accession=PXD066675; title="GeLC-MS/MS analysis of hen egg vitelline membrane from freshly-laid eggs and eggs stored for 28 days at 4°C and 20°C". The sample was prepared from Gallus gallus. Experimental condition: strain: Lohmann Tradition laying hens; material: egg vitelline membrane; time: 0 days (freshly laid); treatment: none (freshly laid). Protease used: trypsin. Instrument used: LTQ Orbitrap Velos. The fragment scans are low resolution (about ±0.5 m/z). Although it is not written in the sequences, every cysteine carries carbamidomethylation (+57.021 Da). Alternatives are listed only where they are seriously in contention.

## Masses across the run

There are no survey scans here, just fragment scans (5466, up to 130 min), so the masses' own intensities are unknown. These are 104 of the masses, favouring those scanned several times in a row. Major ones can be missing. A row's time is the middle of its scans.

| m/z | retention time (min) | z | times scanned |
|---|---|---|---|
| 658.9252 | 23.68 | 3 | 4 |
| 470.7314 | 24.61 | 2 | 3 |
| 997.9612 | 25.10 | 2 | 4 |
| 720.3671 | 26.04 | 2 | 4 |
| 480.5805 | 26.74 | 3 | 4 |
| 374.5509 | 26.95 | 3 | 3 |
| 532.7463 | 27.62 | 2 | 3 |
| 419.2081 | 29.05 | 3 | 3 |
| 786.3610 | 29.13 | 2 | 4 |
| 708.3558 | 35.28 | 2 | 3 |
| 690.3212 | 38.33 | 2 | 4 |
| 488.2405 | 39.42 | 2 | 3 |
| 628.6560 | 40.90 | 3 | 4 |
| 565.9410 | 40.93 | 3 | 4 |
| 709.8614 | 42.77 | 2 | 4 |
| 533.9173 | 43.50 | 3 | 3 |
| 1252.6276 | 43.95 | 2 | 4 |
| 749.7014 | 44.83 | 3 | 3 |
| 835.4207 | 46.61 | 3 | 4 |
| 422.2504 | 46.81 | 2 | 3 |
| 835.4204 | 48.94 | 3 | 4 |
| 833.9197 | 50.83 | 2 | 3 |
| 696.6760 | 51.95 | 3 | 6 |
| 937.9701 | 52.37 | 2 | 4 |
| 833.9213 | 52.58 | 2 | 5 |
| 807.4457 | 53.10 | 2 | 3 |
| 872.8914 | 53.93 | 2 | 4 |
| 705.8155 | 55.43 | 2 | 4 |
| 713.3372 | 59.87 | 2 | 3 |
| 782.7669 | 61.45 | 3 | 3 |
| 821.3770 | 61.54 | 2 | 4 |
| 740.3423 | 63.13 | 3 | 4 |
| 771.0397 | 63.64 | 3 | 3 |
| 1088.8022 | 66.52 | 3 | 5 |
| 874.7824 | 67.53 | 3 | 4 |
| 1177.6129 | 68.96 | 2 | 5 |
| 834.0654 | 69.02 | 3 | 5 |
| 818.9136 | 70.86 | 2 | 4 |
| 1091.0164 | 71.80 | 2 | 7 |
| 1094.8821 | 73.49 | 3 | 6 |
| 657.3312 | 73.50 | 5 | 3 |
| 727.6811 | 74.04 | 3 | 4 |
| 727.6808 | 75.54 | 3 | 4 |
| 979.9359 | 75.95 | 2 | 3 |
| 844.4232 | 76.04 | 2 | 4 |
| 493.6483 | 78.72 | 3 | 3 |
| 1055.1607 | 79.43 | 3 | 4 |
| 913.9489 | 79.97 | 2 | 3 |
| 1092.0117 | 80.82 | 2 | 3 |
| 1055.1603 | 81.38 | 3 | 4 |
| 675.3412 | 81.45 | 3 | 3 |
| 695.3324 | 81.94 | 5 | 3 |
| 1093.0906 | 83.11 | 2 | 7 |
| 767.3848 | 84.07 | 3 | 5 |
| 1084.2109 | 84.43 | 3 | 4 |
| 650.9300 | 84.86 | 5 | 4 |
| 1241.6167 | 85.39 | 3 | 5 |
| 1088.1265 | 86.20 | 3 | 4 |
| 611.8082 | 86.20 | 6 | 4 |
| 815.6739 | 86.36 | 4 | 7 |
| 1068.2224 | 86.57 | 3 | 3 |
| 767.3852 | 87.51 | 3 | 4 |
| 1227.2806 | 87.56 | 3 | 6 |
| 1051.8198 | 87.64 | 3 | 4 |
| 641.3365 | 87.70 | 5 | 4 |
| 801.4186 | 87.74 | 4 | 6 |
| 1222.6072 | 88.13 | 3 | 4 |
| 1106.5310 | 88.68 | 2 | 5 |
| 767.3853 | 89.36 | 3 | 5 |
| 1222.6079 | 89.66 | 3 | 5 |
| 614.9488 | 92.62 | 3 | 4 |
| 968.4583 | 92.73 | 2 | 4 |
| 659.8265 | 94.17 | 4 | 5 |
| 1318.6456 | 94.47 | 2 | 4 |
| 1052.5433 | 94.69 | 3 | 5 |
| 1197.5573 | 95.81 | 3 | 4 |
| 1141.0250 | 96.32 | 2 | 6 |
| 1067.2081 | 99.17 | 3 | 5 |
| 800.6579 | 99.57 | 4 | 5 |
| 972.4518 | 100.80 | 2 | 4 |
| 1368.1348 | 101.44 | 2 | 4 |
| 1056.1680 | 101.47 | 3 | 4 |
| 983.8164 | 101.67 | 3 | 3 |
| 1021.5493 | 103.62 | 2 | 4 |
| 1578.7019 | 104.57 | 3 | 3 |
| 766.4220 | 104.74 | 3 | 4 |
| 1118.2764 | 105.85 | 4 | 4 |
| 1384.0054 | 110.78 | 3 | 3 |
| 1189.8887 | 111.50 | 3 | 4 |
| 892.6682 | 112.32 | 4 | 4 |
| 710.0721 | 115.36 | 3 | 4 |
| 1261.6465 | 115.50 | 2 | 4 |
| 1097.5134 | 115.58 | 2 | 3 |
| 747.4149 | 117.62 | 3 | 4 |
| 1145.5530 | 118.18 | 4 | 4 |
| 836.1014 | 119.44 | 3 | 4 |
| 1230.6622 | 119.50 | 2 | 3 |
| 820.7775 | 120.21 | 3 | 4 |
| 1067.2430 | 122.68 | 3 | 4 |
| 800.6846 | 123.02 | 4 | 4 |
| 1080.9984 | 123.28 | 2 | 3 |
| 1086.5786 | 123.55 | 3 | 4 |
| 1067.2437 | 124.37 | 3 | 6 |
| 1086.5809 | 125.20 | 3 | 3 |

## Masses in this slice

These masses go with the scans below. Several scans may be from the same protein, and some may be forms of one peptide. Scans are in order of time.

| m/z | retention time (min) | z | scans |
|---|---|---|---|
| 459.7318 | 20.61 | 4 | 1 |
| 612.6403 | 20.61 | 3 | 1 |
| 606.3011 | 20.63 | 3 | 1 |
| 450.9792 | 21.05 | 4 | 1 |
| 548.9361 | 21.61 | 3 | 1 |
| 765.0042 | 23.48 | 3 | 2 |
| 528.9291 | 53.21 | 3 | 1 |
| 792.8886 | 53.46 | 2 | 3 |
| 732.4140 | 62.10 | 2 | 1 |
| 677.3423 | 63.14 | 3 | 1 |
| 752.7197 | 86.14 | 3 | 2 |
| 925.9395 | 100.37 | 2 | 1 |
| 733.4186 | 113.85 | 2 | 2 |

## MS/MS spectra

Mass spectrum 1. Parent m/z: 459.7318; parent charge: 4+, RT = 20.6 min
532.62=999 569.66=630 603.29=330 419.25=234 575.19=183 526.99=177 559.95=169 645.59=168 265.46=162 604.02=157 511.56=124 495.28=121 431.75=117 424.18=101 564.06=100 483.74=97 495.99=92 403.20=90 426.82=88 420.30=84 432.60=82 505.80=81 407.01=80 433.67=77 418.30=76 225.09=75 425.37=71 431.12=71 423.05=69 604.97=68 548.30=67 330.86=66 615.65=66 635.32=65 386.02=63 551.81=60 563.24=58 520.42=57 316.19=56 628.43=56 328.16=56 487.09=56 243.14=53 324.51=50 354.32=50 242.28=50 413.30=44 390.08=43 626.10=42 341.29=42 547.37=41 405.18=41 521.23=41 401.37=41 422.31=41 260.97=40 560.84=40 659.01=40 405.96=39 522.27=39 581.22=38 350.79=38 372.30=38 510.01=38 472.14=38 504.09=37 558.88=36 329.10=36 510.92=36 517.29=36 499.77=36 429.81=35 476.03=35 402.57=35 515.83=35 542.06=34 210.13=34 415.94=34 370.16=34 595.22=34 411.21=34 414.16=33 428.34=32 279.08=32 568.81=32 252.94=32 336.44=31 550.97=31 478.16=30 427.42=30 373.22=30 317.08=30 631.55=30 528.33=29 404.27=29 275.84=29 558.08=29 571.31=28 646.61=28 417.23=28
Possible sequences:
* IQM[Oxidation]NQSEGKEKQPFR - 99%
Protein: Ig mu chain C region (P01875)
Interpreted peaks: [(532.62, "y13+++"), (603.29, "y10++"), (419.25, "y3"), (575.19, "y14+++"), (559.95, "y9++"), (645.59, "b11++"), (495.28, "y8++"), (424.18, "b7++"), (420.30, "y3 M+1"), (505.80, "b13+++")]

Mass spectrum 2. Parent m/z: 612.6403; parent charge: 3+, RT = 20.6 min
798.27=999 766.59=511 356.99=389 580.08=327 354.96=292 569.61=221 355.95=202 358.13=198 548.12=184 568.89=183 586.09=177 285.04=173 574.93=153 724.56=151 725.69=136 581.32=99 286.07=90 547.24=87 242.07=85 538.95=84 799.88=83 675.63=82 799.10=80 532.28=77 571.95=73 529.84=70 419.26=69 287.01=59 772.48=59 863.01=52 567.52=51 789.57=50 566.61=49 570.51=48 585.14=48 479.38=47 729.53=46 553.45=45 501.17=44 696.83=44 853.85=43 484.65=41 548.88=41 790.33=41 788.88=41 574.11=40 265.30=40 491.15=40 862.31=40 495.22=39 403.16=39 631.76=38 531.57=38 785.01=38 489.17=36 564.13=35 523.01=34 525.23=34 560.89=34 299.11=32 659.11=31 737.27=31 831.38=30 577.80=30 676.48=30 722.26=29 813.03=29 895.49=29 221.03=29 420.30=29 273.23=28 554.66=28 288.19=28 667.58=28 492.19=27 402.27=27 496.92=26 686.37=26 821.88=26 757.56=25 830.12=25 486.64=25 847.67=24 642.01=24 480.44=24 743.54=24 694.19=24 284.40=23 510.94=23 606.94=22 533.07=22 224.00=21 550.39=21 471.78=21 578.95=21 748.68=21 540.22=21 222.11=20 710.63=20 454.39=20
Possible sequences:
* IQM[Oxidation]NQSEGKEKQPFR - 99%
Protein: Ig mu chain C region (P01875)
Interpreted peaks: [(798.27, "y13++"), (574.93, "y14+++"), (724.56, "y12++"), (547.24, "y4"), (242.07, "b2"), (419.26, "y3")]

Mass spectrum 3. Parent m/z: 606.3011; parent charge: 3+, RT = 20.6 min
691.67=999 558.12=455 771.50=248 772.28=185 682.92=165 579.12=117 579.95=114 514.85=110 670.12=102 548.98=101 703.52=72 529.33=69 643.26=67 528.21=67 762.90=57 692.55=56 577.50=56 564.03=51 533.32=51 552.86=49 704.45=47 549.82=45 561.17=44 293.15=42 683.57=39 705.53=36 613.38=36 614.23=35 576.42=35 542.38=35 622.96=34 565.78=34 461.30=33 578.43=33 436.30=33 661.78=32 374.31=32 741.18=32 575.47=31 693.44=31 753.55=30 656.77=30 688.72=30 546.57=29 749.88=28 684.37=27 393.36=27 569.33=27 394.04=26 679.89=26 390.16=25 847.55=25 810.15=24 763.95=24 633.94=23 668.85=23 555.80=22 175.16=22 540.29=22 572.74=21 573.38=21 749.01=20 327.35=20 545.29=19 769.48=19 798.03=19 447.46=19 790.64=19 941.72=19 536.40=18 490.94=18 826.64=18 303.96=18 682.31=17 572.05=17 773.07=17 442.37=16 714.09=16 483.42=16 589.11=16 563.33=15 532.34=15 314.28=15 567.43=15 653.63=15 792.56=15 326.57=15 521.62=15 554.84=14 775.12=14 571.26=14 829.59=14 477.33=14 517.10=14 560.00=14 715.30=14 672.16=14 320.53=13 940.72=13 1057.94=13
Possible sequences:
* AGM[Oxidation]CPAVGSSPTRPTRR - 99%
Protein: WAP four-disulfide core domain 2 (WFDC2, A0A8V0YTD7)
Interpreted peaks: [(691.67, "y13++"), (558.12, "y10++"), (771.50, "y14++"), (514.85, "y14+++"), (548.98, "y10-H2O++"), (703.52, "b7"), (533.32, "b5"), (436.30, "b4"), (847.55, "b9"), (175.16, "y1")]

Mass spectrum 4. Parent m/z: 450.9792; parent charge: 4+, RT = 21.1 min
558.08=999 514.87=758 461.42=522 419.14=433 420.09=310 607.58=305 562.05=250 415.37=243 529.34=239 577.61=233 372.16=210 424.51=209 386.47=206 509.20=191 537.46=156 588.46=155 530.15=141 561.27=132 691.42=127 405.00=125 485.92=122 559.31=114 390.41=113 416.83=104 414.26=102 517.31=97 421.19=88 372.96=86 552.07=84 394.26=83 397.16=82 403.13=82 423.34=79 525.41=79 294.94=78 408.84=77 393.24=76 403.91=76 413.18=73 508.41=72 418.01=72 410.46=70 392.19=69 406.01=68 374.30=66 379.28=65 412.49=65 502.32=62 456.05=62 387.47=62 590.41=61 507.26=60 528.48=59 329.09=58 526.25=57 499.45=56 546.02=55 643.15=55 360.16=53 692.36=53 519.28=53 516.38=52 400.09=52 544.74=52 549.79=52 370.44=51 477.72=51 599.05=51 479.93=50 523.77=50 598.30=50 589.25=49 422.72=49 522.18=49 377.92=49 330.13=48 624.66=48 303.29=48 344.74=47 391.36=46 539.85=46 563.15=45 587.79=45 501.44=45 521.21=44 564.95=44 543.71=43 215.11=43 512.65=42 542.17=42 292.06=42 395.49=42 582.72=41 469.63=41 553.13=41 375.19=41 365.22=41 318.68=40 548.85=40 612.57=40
Compared with scan 3, the neutral mass is about 15.99 Da lighter. Shared peaks include scan 3's y10++, y13++ and y14+++. Moved by the same mass: scan 3's b5 to 517.31.
Possible sequences:
* AGMCPAVGSSPTRPTRR - 99%
Protein: WAP four-disulfide core domain 2 (WFDC2, A0A8V0YTD7)
Interpreted peaks: [(558.08, "y10++"), (514.87, "y14+++"), (461.42, "y13+++"), (607.58, "y11++"), (529.34, "y4 or y9++"), (577.61, "y16+++"), (691.42, "y13++"), (485.92, "y8++"), (414.26, "y3-H2O"), (517.31, "b5")]

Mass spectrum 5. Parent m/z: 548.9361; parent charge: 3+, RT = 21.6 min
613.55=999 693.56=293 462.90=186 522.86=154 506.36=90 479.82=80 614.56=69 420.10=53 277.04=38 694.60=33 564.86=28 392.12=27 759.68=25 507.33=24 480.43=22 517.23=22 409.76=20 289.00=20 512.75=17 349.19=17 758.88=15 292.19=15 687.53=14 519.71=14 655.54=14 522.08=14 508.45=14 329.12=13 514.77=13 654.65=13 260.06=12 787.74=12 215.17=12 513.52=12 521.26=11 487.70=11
Compared with scan 4, this peptide measures about 156.10 Da lighter. Shared peaks include scan 4's b5. Moved by the same mass, divided by the ion's charge: that scan's y10++ to 479.82 (y9++ here), y13++ to 613.55 (y12++ here), y14+++ to 462.90 (y13+++ here).
Possible sequences:
* AGMCPAVGSSPTRPTR - 90%
Protein: WAP four-disulfide core domain 2 (WFDC2, A0A8V0YTD7)
Interpreted peaks: [(613.55, "y12++"), (693.56, "y13++"), (462.90, "y13+++"), (506.36, "y14+++"), (479.82, "y9++"), (420.10, "b4"), (564.86, "y11++"), (392.12, "a4"), (517.23, "b5")]

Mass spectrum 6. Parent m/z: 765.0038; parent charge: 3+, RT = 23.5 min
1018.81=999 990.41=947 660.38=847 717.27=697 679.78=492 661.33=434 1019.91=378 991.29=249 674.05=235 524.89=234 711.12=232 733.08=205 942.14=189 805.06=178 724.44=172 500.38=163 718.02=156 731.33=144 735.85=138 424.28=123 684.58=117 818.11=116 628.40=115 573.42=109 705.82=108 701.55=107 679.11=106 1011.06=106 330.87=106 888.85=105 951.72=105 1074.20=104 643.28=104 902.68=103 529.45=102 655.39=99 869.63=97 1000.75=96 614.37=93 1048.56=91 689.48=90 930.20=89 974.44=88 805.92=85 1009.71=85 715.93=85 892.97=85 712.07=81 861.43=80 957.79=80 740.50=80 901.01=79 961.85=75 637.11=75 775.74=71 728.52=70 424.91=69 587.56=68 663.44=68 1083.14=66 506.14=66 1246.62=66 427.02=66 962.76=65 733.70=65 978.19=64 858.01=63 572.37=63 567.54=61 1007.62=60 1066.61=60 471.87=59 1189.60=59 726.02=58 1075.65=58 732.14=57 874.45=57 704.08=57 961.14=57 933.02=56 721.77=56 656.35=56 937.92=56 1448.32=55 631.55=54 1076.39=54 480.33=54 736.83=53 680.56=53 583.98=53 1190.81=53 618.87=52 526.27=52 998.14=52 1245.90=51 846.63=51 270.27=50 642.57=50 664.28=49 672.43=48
Possible sequences:
* GSLGPCLERCDSDADCPGAKK - 99%
Protein: WAP four-disulfide core domain 2 (WFDC2, A0A8V0YTD7)
Interpreted peaks: [(1018.81, "y18++"), (990.41, "y17++"), (660.38, "y6"), (717.27, "y19+++"), (679.78, "y18+++"), (661.33, "y6 M+1"), (524.89, "y10++"), (805.06, "y14++"), (724.44, "b13++"), (500.38, "y5"), (731.33, "y13-H2O++"), (573.42, "y11-H2O++"), (330.87, "y6++"), (1074.20, "b20++"), (643.28, "y6-NH3"), (614.37, "b11-H2O++"), (1048.56, "y10"), (974.44, "b18++"), (1009.71, "b19++ or y18-H2O++"), (861.43, "y15++"), (572.37, "b6")]

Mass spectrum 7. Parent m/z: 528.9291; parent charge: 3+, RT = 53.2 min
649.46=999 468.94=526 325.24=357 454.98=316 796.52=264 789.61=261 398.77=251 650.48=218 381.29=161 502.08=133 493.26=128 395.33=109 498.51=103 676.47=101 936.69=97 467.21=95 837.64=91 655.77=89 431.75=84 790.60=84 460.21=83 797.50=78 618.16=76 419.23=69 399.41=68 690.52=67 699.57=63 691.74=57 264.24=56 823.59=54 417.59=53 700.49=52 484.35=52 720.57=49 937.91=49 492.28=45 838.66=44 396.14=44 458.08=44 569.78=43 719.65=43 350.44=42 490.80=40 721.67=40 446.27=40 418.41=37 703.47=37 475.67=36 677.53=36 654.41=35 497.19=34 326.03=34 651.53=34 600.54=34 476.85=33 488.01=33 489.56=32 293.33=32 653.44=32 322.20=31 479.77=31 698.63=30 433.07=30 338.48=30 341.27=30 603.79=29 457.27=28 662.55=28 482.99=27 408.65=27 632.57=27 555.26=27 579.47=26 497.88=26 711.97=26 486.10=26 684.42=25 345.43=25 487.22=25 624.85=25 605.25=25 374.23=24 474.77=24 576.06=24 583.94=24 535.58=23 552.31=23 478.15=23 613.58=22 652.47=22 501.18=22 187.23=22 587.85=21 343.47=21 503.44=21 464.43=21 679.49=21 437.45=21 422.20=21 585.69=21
Possible sequences:
* VNHPDLLFPM[Oxidation]EEK - 99%
Protein: Ig mu chain C region (P01875)
Interpreted peaks: [(649.46, "y5"), (468.94, "b8++"), (325.24, "y5++"), (454.98, "y7++"), (796.52, "y6"), (789.61, "b7"), (398.77, "y6++"), (650.48, "y5 M+1"), (395.33, "b7++"), (676.47, "b6"), (936.69, "b8"), (655.77, "b11++"), (790.60, "b7 M+1"), (797.50, "y6 M+1"), (677.53, "b6 M+1"), (552.31, "y4")]

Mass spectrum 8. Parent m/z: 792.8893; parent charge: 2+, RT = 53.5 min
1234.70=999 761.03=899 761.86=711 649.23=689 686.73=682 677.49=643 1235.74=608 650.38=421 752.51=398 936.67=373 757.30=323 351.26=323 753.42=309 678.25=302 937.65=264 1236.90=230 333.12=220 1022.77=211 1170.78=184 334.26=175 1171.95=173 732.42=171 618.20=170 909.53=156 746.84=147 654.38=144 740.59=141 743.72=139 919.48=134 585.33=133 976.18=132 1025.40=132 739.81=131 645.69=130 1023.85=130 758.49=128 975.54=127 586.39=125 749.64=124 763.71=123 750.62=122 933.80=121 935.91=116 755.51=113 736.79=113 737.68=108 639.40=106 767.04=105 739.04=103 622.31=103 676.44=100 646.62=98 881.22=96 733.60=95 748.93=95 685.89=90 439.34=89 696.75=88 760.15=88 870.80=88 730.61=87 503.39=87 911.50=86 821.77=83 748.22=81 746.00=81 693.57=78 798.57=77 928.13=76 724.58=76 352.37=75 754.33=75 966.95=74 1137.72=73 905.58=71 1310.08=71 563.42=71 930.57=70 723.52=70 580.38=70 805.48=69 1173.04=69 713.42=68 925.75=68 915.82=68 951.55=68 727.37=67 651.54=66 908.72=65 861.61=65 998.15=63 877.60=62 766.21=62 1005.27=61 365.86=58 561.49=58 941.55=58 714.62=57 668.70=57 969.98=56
The same neutral mass as scan 7, at another charge and at about the same time. Shared peaks include scan 7's b6, b8 and y5.
Possible sequences:
* VNHPDLLFPM[Oxidation]EEK - 99%
Protein: Ig mu chain C region (P01875)
Interpreted peaks: [(1234.70, "y10"), (649.23, "y5"), (686.73, "y11++"), (1235.74, "y10 M+1"), (936.67, "b8"), (351.26, "b3"), (937.65, "b8 M+1"), (333.12, "b3-H2O"), (1022.77, "y8"), (909.53, "y7"), (743.72, "y12++"), (919.48, "b8-NH3"), (1023.85, "y8 M+1"), (676.44, "b6"), (352.37, "b3 M+1"), (1137.72, "y9"), (563.42, "b5")]

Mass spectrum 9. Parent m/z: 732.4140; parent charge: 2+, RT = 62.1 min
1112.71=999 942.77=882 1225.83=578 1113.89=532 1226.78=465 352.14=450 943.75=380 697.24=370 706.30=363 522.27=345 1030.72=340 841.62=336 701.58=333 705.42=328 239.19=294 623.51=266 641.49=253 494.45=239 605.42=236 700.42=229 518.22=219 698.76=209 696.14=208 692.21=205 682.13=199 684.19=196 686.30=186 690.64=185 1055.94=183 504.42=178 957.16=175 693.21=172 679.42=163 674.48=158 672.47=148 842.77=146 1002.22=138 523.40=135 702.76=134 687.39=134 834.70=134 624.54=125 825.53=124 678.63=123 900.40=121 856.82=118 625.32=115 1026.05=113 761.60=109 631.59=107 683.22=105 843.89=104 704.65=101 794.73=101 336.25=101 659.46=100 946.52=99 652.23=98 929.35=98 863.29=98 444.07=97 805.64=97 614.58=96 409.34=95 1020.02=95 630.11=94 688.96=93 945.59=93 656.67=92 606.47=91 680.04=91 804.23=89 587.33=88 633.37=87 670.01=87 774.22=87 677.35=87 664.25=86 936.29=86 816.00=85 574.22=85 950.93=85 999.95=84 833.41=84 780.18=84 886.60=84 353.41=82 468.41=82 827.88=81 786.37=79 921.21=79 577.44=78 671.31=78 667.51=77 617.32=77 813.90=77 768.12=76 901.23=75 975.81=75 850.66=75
Possible sequences:
* THIGITIPIGAEGGK - 98%
Protein: Long intergenic non-protein coding RNA 954 (LINC00954, A0A8V0XAA5)
Interpreted peaks: [(1112.71, "y12"), (942.77, "y10"), (1225.83, "y13"), (1113.89, "y12 M+1"), (1226.78, "y13 M+1"), (352.14, "b3"), (943.75, "y10 M+1"), (522.27, "b5"), (841.62, "y9"), (239.19, "b2"), (623.51, "b6"), (494.45, "a5"), (605.42, "b6-H2O"), (518.22, "y6"), (682.13, "y14++"), (504.42, "b5-H2O"), (842.77, "y9 M+1"), (523.40, "b5 M+1"), (624.54, "b6 M+1"), (631.59, "y7"), (946.52, "b9"), (409.34, "b4"), (606.47, "b6-H2O M+1"), (975.81, "a10")]

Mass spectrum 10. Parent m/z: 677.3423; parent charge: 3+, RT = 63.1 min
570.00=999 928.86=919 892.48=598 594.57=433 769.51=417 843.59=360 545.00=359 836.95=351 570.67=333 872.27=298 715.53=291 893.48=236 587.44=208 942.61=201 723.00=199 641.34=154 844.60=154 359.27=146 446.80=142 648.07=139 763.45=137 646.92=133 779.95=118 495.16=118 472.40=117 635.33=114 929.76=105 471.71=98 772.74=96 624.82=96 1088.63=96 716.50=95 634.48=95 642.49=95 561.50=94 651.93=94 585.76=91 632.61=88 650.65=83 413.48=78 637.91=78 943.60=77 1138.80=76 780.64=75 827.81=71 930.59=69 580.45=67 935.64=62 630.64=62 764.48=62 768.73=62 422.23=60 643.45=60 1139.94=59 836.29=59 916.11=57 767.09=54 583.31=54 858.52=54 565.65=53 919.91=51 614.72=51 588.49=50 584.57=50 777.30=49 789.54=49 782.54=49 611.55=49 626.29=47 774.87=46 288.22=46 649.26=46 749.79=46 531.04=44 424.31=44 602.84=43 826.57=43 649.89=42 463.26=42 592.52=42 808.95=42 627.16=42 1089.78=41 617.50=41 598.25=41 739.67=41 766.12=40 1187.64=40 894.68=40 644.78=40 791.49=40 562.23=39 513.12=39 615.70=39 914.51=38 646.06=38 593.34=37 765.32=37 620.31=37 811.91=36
Possible sequences:
* RM[Oxidation]ECGLEPVVQQDIAIR - 99%
Protein: Ig mu chain C region (P01875)
Interpreted peaks: [(570.00, "y10++"), (928.86, "b16++"), (892.48, "b7"), (594.57, "b10++"), (843.59, "y7"), (545.00, "b9++"), (872.27, "b15++"), (715.53, "y6"), (893.48, "b7 M+1"), (587.44, "y5"), (942.61, "y8"), (844.60, "y7 M+1"), (359.27, "y3"), (446.80, "b7++"), (763.45, "b6"), (779.95, "b13++"), (495.16, "b8++"), (472.40, "y4"), (471.71, "y8++"), (1088.63, "b9"), (716.50, "y6 M+1"), (634.48, "y11++"), (943.60, "y8 M+1"), (1138.80, "y10"), (764.48, "b6 M+1"), (1139.94, "y10 M+1"), (588.49, "y5 M+1"), (288.22, "y2"), (826.57, "y7-NH3"), (1089.78, "b9 M+1"), (1187.64, "b10")]

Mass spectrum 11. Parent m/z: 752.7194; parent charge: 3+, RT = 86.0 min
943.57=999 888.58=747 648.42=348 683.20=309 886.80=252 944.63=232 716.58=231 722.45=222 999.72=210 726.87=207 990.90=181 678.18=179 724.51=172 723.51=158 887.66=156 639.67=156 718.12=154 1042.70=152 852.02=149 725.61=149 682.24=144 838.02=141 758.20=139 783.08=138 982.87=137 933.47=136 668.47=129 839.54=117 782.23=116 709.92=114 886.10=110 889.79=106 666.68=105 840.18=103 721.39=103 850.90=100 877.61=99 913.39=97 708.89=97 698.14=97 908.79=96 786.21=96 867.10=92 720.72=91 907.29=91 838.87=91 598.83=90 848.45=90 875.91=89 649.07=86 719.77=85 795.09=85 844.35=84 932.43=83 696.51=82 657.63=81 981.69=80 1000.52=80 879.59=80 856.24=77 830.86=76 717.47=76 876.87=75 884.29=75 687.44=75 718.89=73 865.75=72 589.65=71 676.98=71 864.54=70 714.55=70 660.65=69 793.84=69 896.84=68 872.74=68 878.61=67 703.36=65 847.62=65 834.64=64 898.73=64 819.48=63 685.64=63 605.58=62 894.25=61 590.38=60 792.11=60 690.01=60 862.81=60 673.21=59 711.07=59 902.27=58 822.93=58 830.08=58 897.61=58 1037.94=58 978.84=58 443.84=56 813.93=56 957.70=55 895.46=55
Possible sequences:
* NGSPVAAAATTATTVGPEVVAESR - 90%
Protein: Ig mu chain C region (P01875)
Interpreted peaks: [(943.57, "y9"), (648.42, "b15-H2O++"), (944.63, "y9 M+1"), (999.72, "y21++"), (1042.70, "y10"), (668.47, "b8"), (708.89, "y14++"), (795.09, "y16++"), (657.63, "b15++")]

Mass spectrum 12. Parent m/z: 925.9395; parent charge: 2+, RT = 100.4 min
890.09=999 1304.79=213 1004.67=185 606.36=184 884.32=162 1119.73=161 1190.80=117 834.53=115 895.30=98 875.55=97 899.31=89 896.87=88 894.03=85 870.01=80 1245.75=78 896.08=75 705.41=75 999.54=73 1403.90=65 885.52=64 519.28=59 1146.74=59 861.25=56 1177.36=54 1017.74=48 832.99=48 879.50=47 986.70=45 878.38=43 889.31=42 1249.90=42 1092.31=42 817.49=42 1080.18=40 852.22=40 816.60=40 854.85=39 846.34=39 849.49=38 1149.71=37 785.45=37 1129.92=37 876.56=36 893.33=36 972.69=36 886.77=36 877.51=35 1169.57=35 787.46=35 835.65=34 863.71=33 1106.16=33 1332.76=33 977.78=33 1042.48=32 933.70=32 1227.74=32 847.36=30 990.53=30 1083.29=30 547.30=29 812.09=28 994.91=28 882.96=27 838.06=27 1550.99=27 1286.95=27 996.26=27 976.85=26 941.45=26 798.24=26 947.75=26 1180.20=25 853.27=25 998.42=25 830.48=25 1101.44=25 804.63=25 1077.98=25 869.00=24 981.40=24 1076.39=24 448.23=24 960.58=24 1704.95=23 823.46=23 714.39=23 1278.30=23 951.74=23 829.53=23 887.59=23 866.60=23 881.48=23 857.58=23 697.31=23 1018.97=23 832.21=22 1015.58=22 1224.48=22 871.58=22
Possible sequences:
* VSNM[Oxidation]VNADGLEVSWWK - 99%
Protein: Ig mu chain C region (P01875)
Interpreted peaks: [(1304.79, "y11"), (1004.67, "y8"), (606.36, "y4"), (1119.73, "y9"), (1190.80, "y10"), (834.53, "y6"), (1245.75, "b12"), (705.41, "y5"), (999.54, "b10-H2O"), (1403.90, "y12"), (1146.74, "b11"), (1017.74, "b10"), (986.70, "y8-H2O"), (816.60, "y6-H2O"), (835.65, "y6 M+1"), (1332.76, "b13"), (1227.74, "b12-H2O"), (547.30, "b5"), (1550.99, "y13"), (947.75, "y7"), (830.48, "b8-NH3"), (448.23, "b4"), (1704.95, "b15"), (714.39, "b7-H2O"), (829.53, "b8-H2O")]

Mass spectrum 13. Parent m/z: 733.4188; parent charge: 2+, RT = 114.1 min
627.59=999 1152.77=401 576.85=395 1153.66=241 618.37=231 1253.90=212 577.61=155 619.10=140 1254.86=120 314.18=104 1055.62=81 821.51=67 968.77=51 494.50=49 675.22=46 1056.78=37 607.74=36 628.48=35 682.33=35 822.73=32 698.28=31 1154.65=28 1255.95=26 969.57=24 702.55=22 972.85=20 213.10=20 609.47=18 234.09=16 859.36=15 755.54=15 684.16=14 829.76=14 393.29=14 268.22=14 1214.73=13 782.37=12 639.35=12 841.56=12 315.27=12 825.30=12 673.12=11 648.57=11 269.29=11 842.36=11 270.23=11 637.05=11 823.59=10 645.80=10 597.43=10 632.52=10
Possible sequences:
* VITPSFVDIFISK - 99%
Protein: Ig mu chain C region (P01875)
Interpreted peaks: [(627.59, "y11++ or b6-H2O"), (1152.77, "y10"), (576.85, "y10++"), (1153.66, "y10 M+1"), (618.37, "y11-H2O++"), (1253.90, "y11"), (1254.86, "y11 M+1"), (314.18, "b3"), (1055.62, "y9"), (821.51, "y7"), (968.77, "y8"), (494.50, "y4"), (675.22, "y12-H2O++"), (1056.78, "y9 M+1"), (607.74, "y5"), (972.85, "b9")]

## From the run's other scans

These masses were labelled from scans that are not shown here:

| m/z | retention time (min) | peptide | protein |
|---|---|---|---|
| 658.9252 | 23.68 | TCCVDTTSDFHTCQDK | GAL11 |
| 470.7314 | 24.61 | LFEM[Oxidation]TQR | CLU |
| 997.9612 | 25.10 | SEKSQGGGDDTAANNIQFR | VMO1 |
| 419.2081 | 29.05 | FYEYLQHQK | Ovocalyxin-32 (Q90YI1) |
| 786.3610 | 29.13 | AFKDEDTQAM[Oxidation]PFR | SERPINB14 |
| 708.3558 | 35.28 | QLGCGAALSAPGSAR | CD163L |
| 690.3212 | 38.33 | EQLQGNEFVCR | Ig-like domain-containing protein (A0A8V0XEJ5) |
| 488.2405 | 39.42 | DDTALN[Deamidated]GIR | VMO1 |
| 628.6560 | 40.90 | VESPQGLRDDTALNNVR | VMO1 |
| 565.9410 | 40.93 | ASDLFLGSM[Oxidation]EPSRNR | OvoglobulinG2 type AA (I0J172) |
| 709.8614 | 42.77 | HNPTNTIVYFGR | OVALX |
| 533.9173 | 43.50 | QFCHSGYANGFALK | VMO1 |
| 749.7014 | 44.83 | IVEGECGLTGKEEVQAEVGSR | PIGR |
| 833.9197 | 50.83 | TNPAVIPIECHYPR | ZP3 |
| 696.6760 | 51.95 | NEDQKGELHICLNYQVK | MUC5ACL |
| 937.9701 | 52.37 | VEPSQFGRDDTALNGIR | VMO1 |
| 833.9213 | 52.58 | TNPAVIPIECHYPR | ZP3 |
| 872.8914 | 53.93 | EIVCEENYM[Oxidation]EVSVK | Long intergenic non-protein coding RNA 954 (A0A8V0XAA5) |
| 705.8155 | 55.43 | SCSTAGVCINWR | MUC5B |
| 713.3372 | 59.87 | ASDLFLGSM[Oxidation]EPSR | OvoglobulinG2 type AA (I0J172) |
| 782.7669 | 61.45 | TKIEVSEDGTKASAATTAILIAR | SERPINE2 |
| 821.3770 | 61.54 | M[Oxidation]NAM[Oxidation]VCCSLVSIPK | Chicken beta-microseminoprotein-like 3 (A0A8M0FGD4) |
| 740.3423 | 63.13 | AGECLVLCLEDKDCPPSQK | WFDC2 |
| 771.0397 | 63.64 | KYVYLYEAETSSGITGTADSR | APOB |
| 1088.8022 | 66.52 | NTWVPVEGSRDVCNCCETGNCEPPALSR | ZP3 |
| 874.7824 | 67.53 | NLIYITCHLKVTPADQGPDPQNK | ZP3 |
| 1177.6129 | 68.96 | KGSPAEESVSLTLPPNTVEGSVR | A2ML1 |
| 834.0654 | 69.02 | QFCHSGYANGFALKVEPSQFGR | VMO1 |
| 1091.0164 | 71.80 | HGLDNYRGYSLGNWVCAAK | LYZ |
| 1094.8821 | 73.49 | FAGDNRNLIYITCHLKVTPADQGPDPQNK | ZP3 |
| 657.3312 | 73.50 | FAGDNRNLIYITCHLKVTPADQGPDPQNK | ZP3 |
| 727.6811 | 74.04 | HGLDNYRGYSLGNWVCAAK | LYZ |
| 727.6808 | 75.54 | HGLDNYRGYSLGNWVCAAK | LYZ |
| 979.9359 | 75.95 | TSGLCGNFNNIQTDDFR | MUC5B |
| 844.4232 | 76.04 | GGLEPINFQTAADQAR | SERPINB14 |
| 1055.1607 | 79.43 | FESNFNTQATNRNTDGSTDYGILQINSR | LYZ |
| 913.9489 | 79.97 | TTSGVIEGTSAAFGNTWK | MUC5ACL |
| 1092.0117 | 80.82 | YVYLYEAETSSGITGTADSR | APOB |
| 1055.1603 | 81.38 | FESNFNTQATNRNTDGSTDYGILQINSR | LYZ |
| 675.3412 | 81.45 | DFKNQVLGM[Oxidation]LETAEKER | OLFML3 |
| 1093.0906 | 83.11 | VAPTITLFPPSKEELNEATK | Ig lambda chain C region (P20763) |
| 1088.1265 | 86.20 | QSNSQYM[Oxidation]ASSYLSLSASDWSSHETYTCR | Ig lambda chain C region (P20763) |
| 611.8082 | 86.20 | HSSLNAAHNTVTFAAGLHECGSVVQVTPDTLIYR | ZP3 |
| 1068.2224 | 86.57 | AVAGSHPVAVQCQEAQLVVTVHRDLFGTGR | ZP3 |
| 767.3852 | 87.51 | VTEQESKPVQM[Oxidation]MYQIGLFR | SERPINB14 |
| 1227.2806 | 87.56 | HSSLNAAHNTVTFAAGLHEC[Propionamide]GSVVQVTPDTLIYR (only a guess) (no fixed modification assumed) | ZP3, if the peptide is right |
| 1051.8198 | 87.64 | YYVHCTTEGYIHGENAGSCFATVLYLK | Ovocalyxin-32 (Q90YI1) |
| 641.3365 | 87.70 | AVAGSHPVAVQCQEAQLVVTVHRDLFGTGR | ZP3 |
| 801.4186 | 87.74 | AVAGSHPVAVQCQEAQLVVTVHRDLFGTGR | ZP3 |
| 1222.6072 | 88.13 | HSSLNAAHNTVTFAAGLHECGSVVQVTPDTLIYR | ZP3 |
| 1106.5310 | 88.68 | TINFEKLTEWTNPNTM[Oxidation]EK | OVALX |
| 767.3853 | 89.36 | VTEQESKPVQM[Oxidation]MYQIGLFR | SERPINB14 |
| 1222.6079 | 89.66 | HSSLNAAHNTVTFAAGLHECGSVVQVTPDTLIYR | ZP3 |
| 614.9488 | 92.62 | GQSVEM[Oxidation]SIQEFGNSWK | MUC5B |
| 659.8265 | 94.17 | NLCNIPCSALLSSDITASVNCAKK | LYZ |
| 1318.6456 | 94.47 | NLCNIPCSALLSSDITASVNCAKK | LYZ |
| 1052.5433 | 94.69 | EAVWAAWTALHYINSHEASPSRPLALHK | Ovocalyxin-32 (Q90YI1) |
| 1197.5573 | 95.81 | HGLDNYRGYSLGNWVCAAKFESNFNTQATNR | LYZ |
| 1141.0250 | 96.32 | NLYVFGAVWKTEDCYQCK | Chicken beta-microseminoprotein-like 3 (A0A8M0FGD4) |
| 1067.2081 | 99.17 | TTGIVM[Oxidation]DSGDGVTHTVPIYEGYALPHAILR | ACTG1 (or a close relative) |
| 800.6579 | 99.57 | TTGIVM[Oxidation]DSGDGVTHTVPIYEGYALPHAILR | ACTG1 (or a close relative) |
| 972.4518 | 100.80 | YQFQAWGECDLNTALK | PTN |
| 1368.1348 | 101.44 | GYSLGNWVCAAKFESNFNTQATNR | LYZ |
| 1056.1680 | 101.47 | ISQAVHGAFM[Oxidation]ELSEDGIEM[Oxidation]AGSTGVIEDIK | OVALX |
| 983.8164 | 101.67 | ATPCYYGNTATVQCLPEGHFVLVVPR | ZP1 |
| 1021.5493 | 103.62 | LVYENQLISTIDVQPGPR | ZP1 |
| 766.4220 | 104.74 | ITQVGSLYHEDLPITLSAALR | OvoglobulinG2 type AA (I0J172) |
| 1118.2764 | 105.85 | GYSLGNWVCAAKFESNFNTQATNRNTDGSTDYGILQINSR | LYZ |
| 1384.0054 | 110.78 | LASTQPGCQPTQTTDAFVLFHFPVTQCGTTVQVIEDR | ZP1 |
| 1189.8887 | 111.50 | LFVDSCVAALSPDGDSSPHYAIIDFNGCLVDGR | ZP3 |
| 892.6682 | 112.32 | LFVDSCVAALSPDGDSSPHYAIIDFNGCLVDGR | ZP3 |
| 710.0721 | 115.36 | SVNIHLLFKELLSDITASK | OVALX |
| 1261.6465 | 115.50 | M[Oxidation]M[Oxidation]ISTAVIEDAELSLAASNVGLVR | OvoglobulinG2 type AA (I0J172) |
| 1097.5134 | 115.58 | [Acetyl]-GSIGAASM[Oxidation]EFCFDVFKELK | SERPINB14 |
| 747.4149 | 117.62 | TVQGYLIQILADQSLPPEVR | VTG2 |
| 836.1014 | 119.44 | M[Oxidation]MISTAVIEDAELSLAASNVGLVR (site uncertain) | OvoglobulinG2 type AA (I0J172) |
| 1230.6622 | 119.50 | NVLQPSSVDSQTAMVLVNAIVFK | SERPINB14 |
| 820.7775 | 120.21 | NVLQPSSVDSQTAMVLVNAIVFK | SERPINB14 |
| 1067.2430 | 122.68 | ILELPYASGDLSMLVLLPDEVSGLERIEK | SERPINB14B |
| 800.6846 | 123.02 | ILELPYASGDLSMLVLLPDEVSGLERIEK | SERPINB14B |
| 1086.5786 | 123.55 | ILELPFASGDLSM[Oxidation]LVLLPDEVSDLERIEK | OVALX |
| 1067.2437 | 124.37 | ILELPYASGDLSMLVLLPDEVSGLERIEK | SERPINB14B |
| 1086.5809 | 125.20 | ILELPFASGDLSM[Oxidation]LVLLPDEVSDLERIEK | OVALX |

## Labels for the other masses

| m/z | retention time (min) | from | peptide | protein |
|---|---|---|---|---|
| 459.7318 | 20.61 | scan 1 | IQM[Oxidation]NQSEGKEKQPFR | Ig mu chain C region (P01875) |
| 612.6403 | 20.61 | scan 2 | IQM[Oxidation]NQSEGKEKQPFR | Ig mu chain C region (P01875) |
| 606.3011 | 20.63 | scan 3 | AGM[Oxidation]CPAVGSSPTRPTRR | WFDC2 |
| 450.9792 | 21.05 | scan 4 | AGMCPAVGSSPTRPTRR | WFDC2 |
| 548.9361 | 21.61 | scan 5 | AGMCPAVGSSPTRPTR | WFDC2 |
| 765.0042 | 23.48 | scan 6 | GSLGPCLERCDSDADCPGAKK | WFDC2 |
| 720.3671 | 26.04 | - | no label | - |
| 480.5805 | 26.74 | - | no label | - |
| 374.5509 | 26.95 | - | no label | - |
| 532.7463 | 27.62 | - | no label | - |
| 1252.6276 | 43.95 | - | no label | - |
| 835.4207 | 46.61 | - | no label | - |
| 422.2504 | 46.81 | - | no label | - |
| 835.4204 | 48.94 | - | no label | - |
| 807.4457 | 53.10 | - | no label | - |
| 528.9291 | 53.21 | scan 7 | VNHPDLLFPM[Oxidation]EEK | Ig mu chain C region (P01875) |
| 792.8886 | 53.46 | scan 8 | VNHPDLLFPM[Oxidation]EEK | Ig mu chain C region (P01875) |
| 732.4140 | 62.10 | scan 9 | THIGITIPIGAEGGK | Long intergenic non-protein coding RNA 954 (A0A8V0XAA5) |
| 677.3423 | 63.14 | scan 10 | RM[Oxidation]ECGLEPVVQQDIAIR | Ig mu chain C region (P01875) |
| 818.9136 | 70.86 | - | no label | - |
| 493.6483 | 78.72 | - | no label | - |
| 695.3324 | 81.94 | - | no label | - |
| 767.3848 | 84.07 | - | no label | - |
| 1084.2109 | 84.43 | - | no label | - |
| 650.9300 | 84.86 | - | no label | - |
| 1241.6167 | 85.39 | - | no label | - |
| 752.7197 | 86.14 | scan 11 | NGSPVAAAATTATTVGPEVVAESR | Ig mu chain C region (P01875) |
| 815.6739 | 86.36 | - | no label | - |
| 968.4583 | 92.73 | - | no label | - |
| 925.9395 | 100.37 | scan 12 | VSNM[Oxidation]VNADGLEVSWWK | Ig mu chain C region (P01875) |
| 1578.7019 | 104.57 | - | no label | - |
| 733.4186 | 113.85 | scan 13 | VITPSFVDIFISK | Ig mu chain C region (P01875) |
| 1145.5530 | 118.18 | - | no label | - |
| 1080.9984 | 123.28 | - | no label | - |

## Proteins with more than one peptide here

- Scans 1, 2, 7, 8, 10, 11, 12 and 13: 6 peptides of Ig mu chain C region (P01875). These scans cover residues 70-84, 151-174, 202-231, 239-254 and 298-310 of its 446 residues.
- Scans 3, 4, 5 and 6: 3 peptides of WAP four-disulfide core domain 2 (WFDC2, A0A8V0YTD7). These scans cover residues 59-75 and 198-218 of its 282 residues.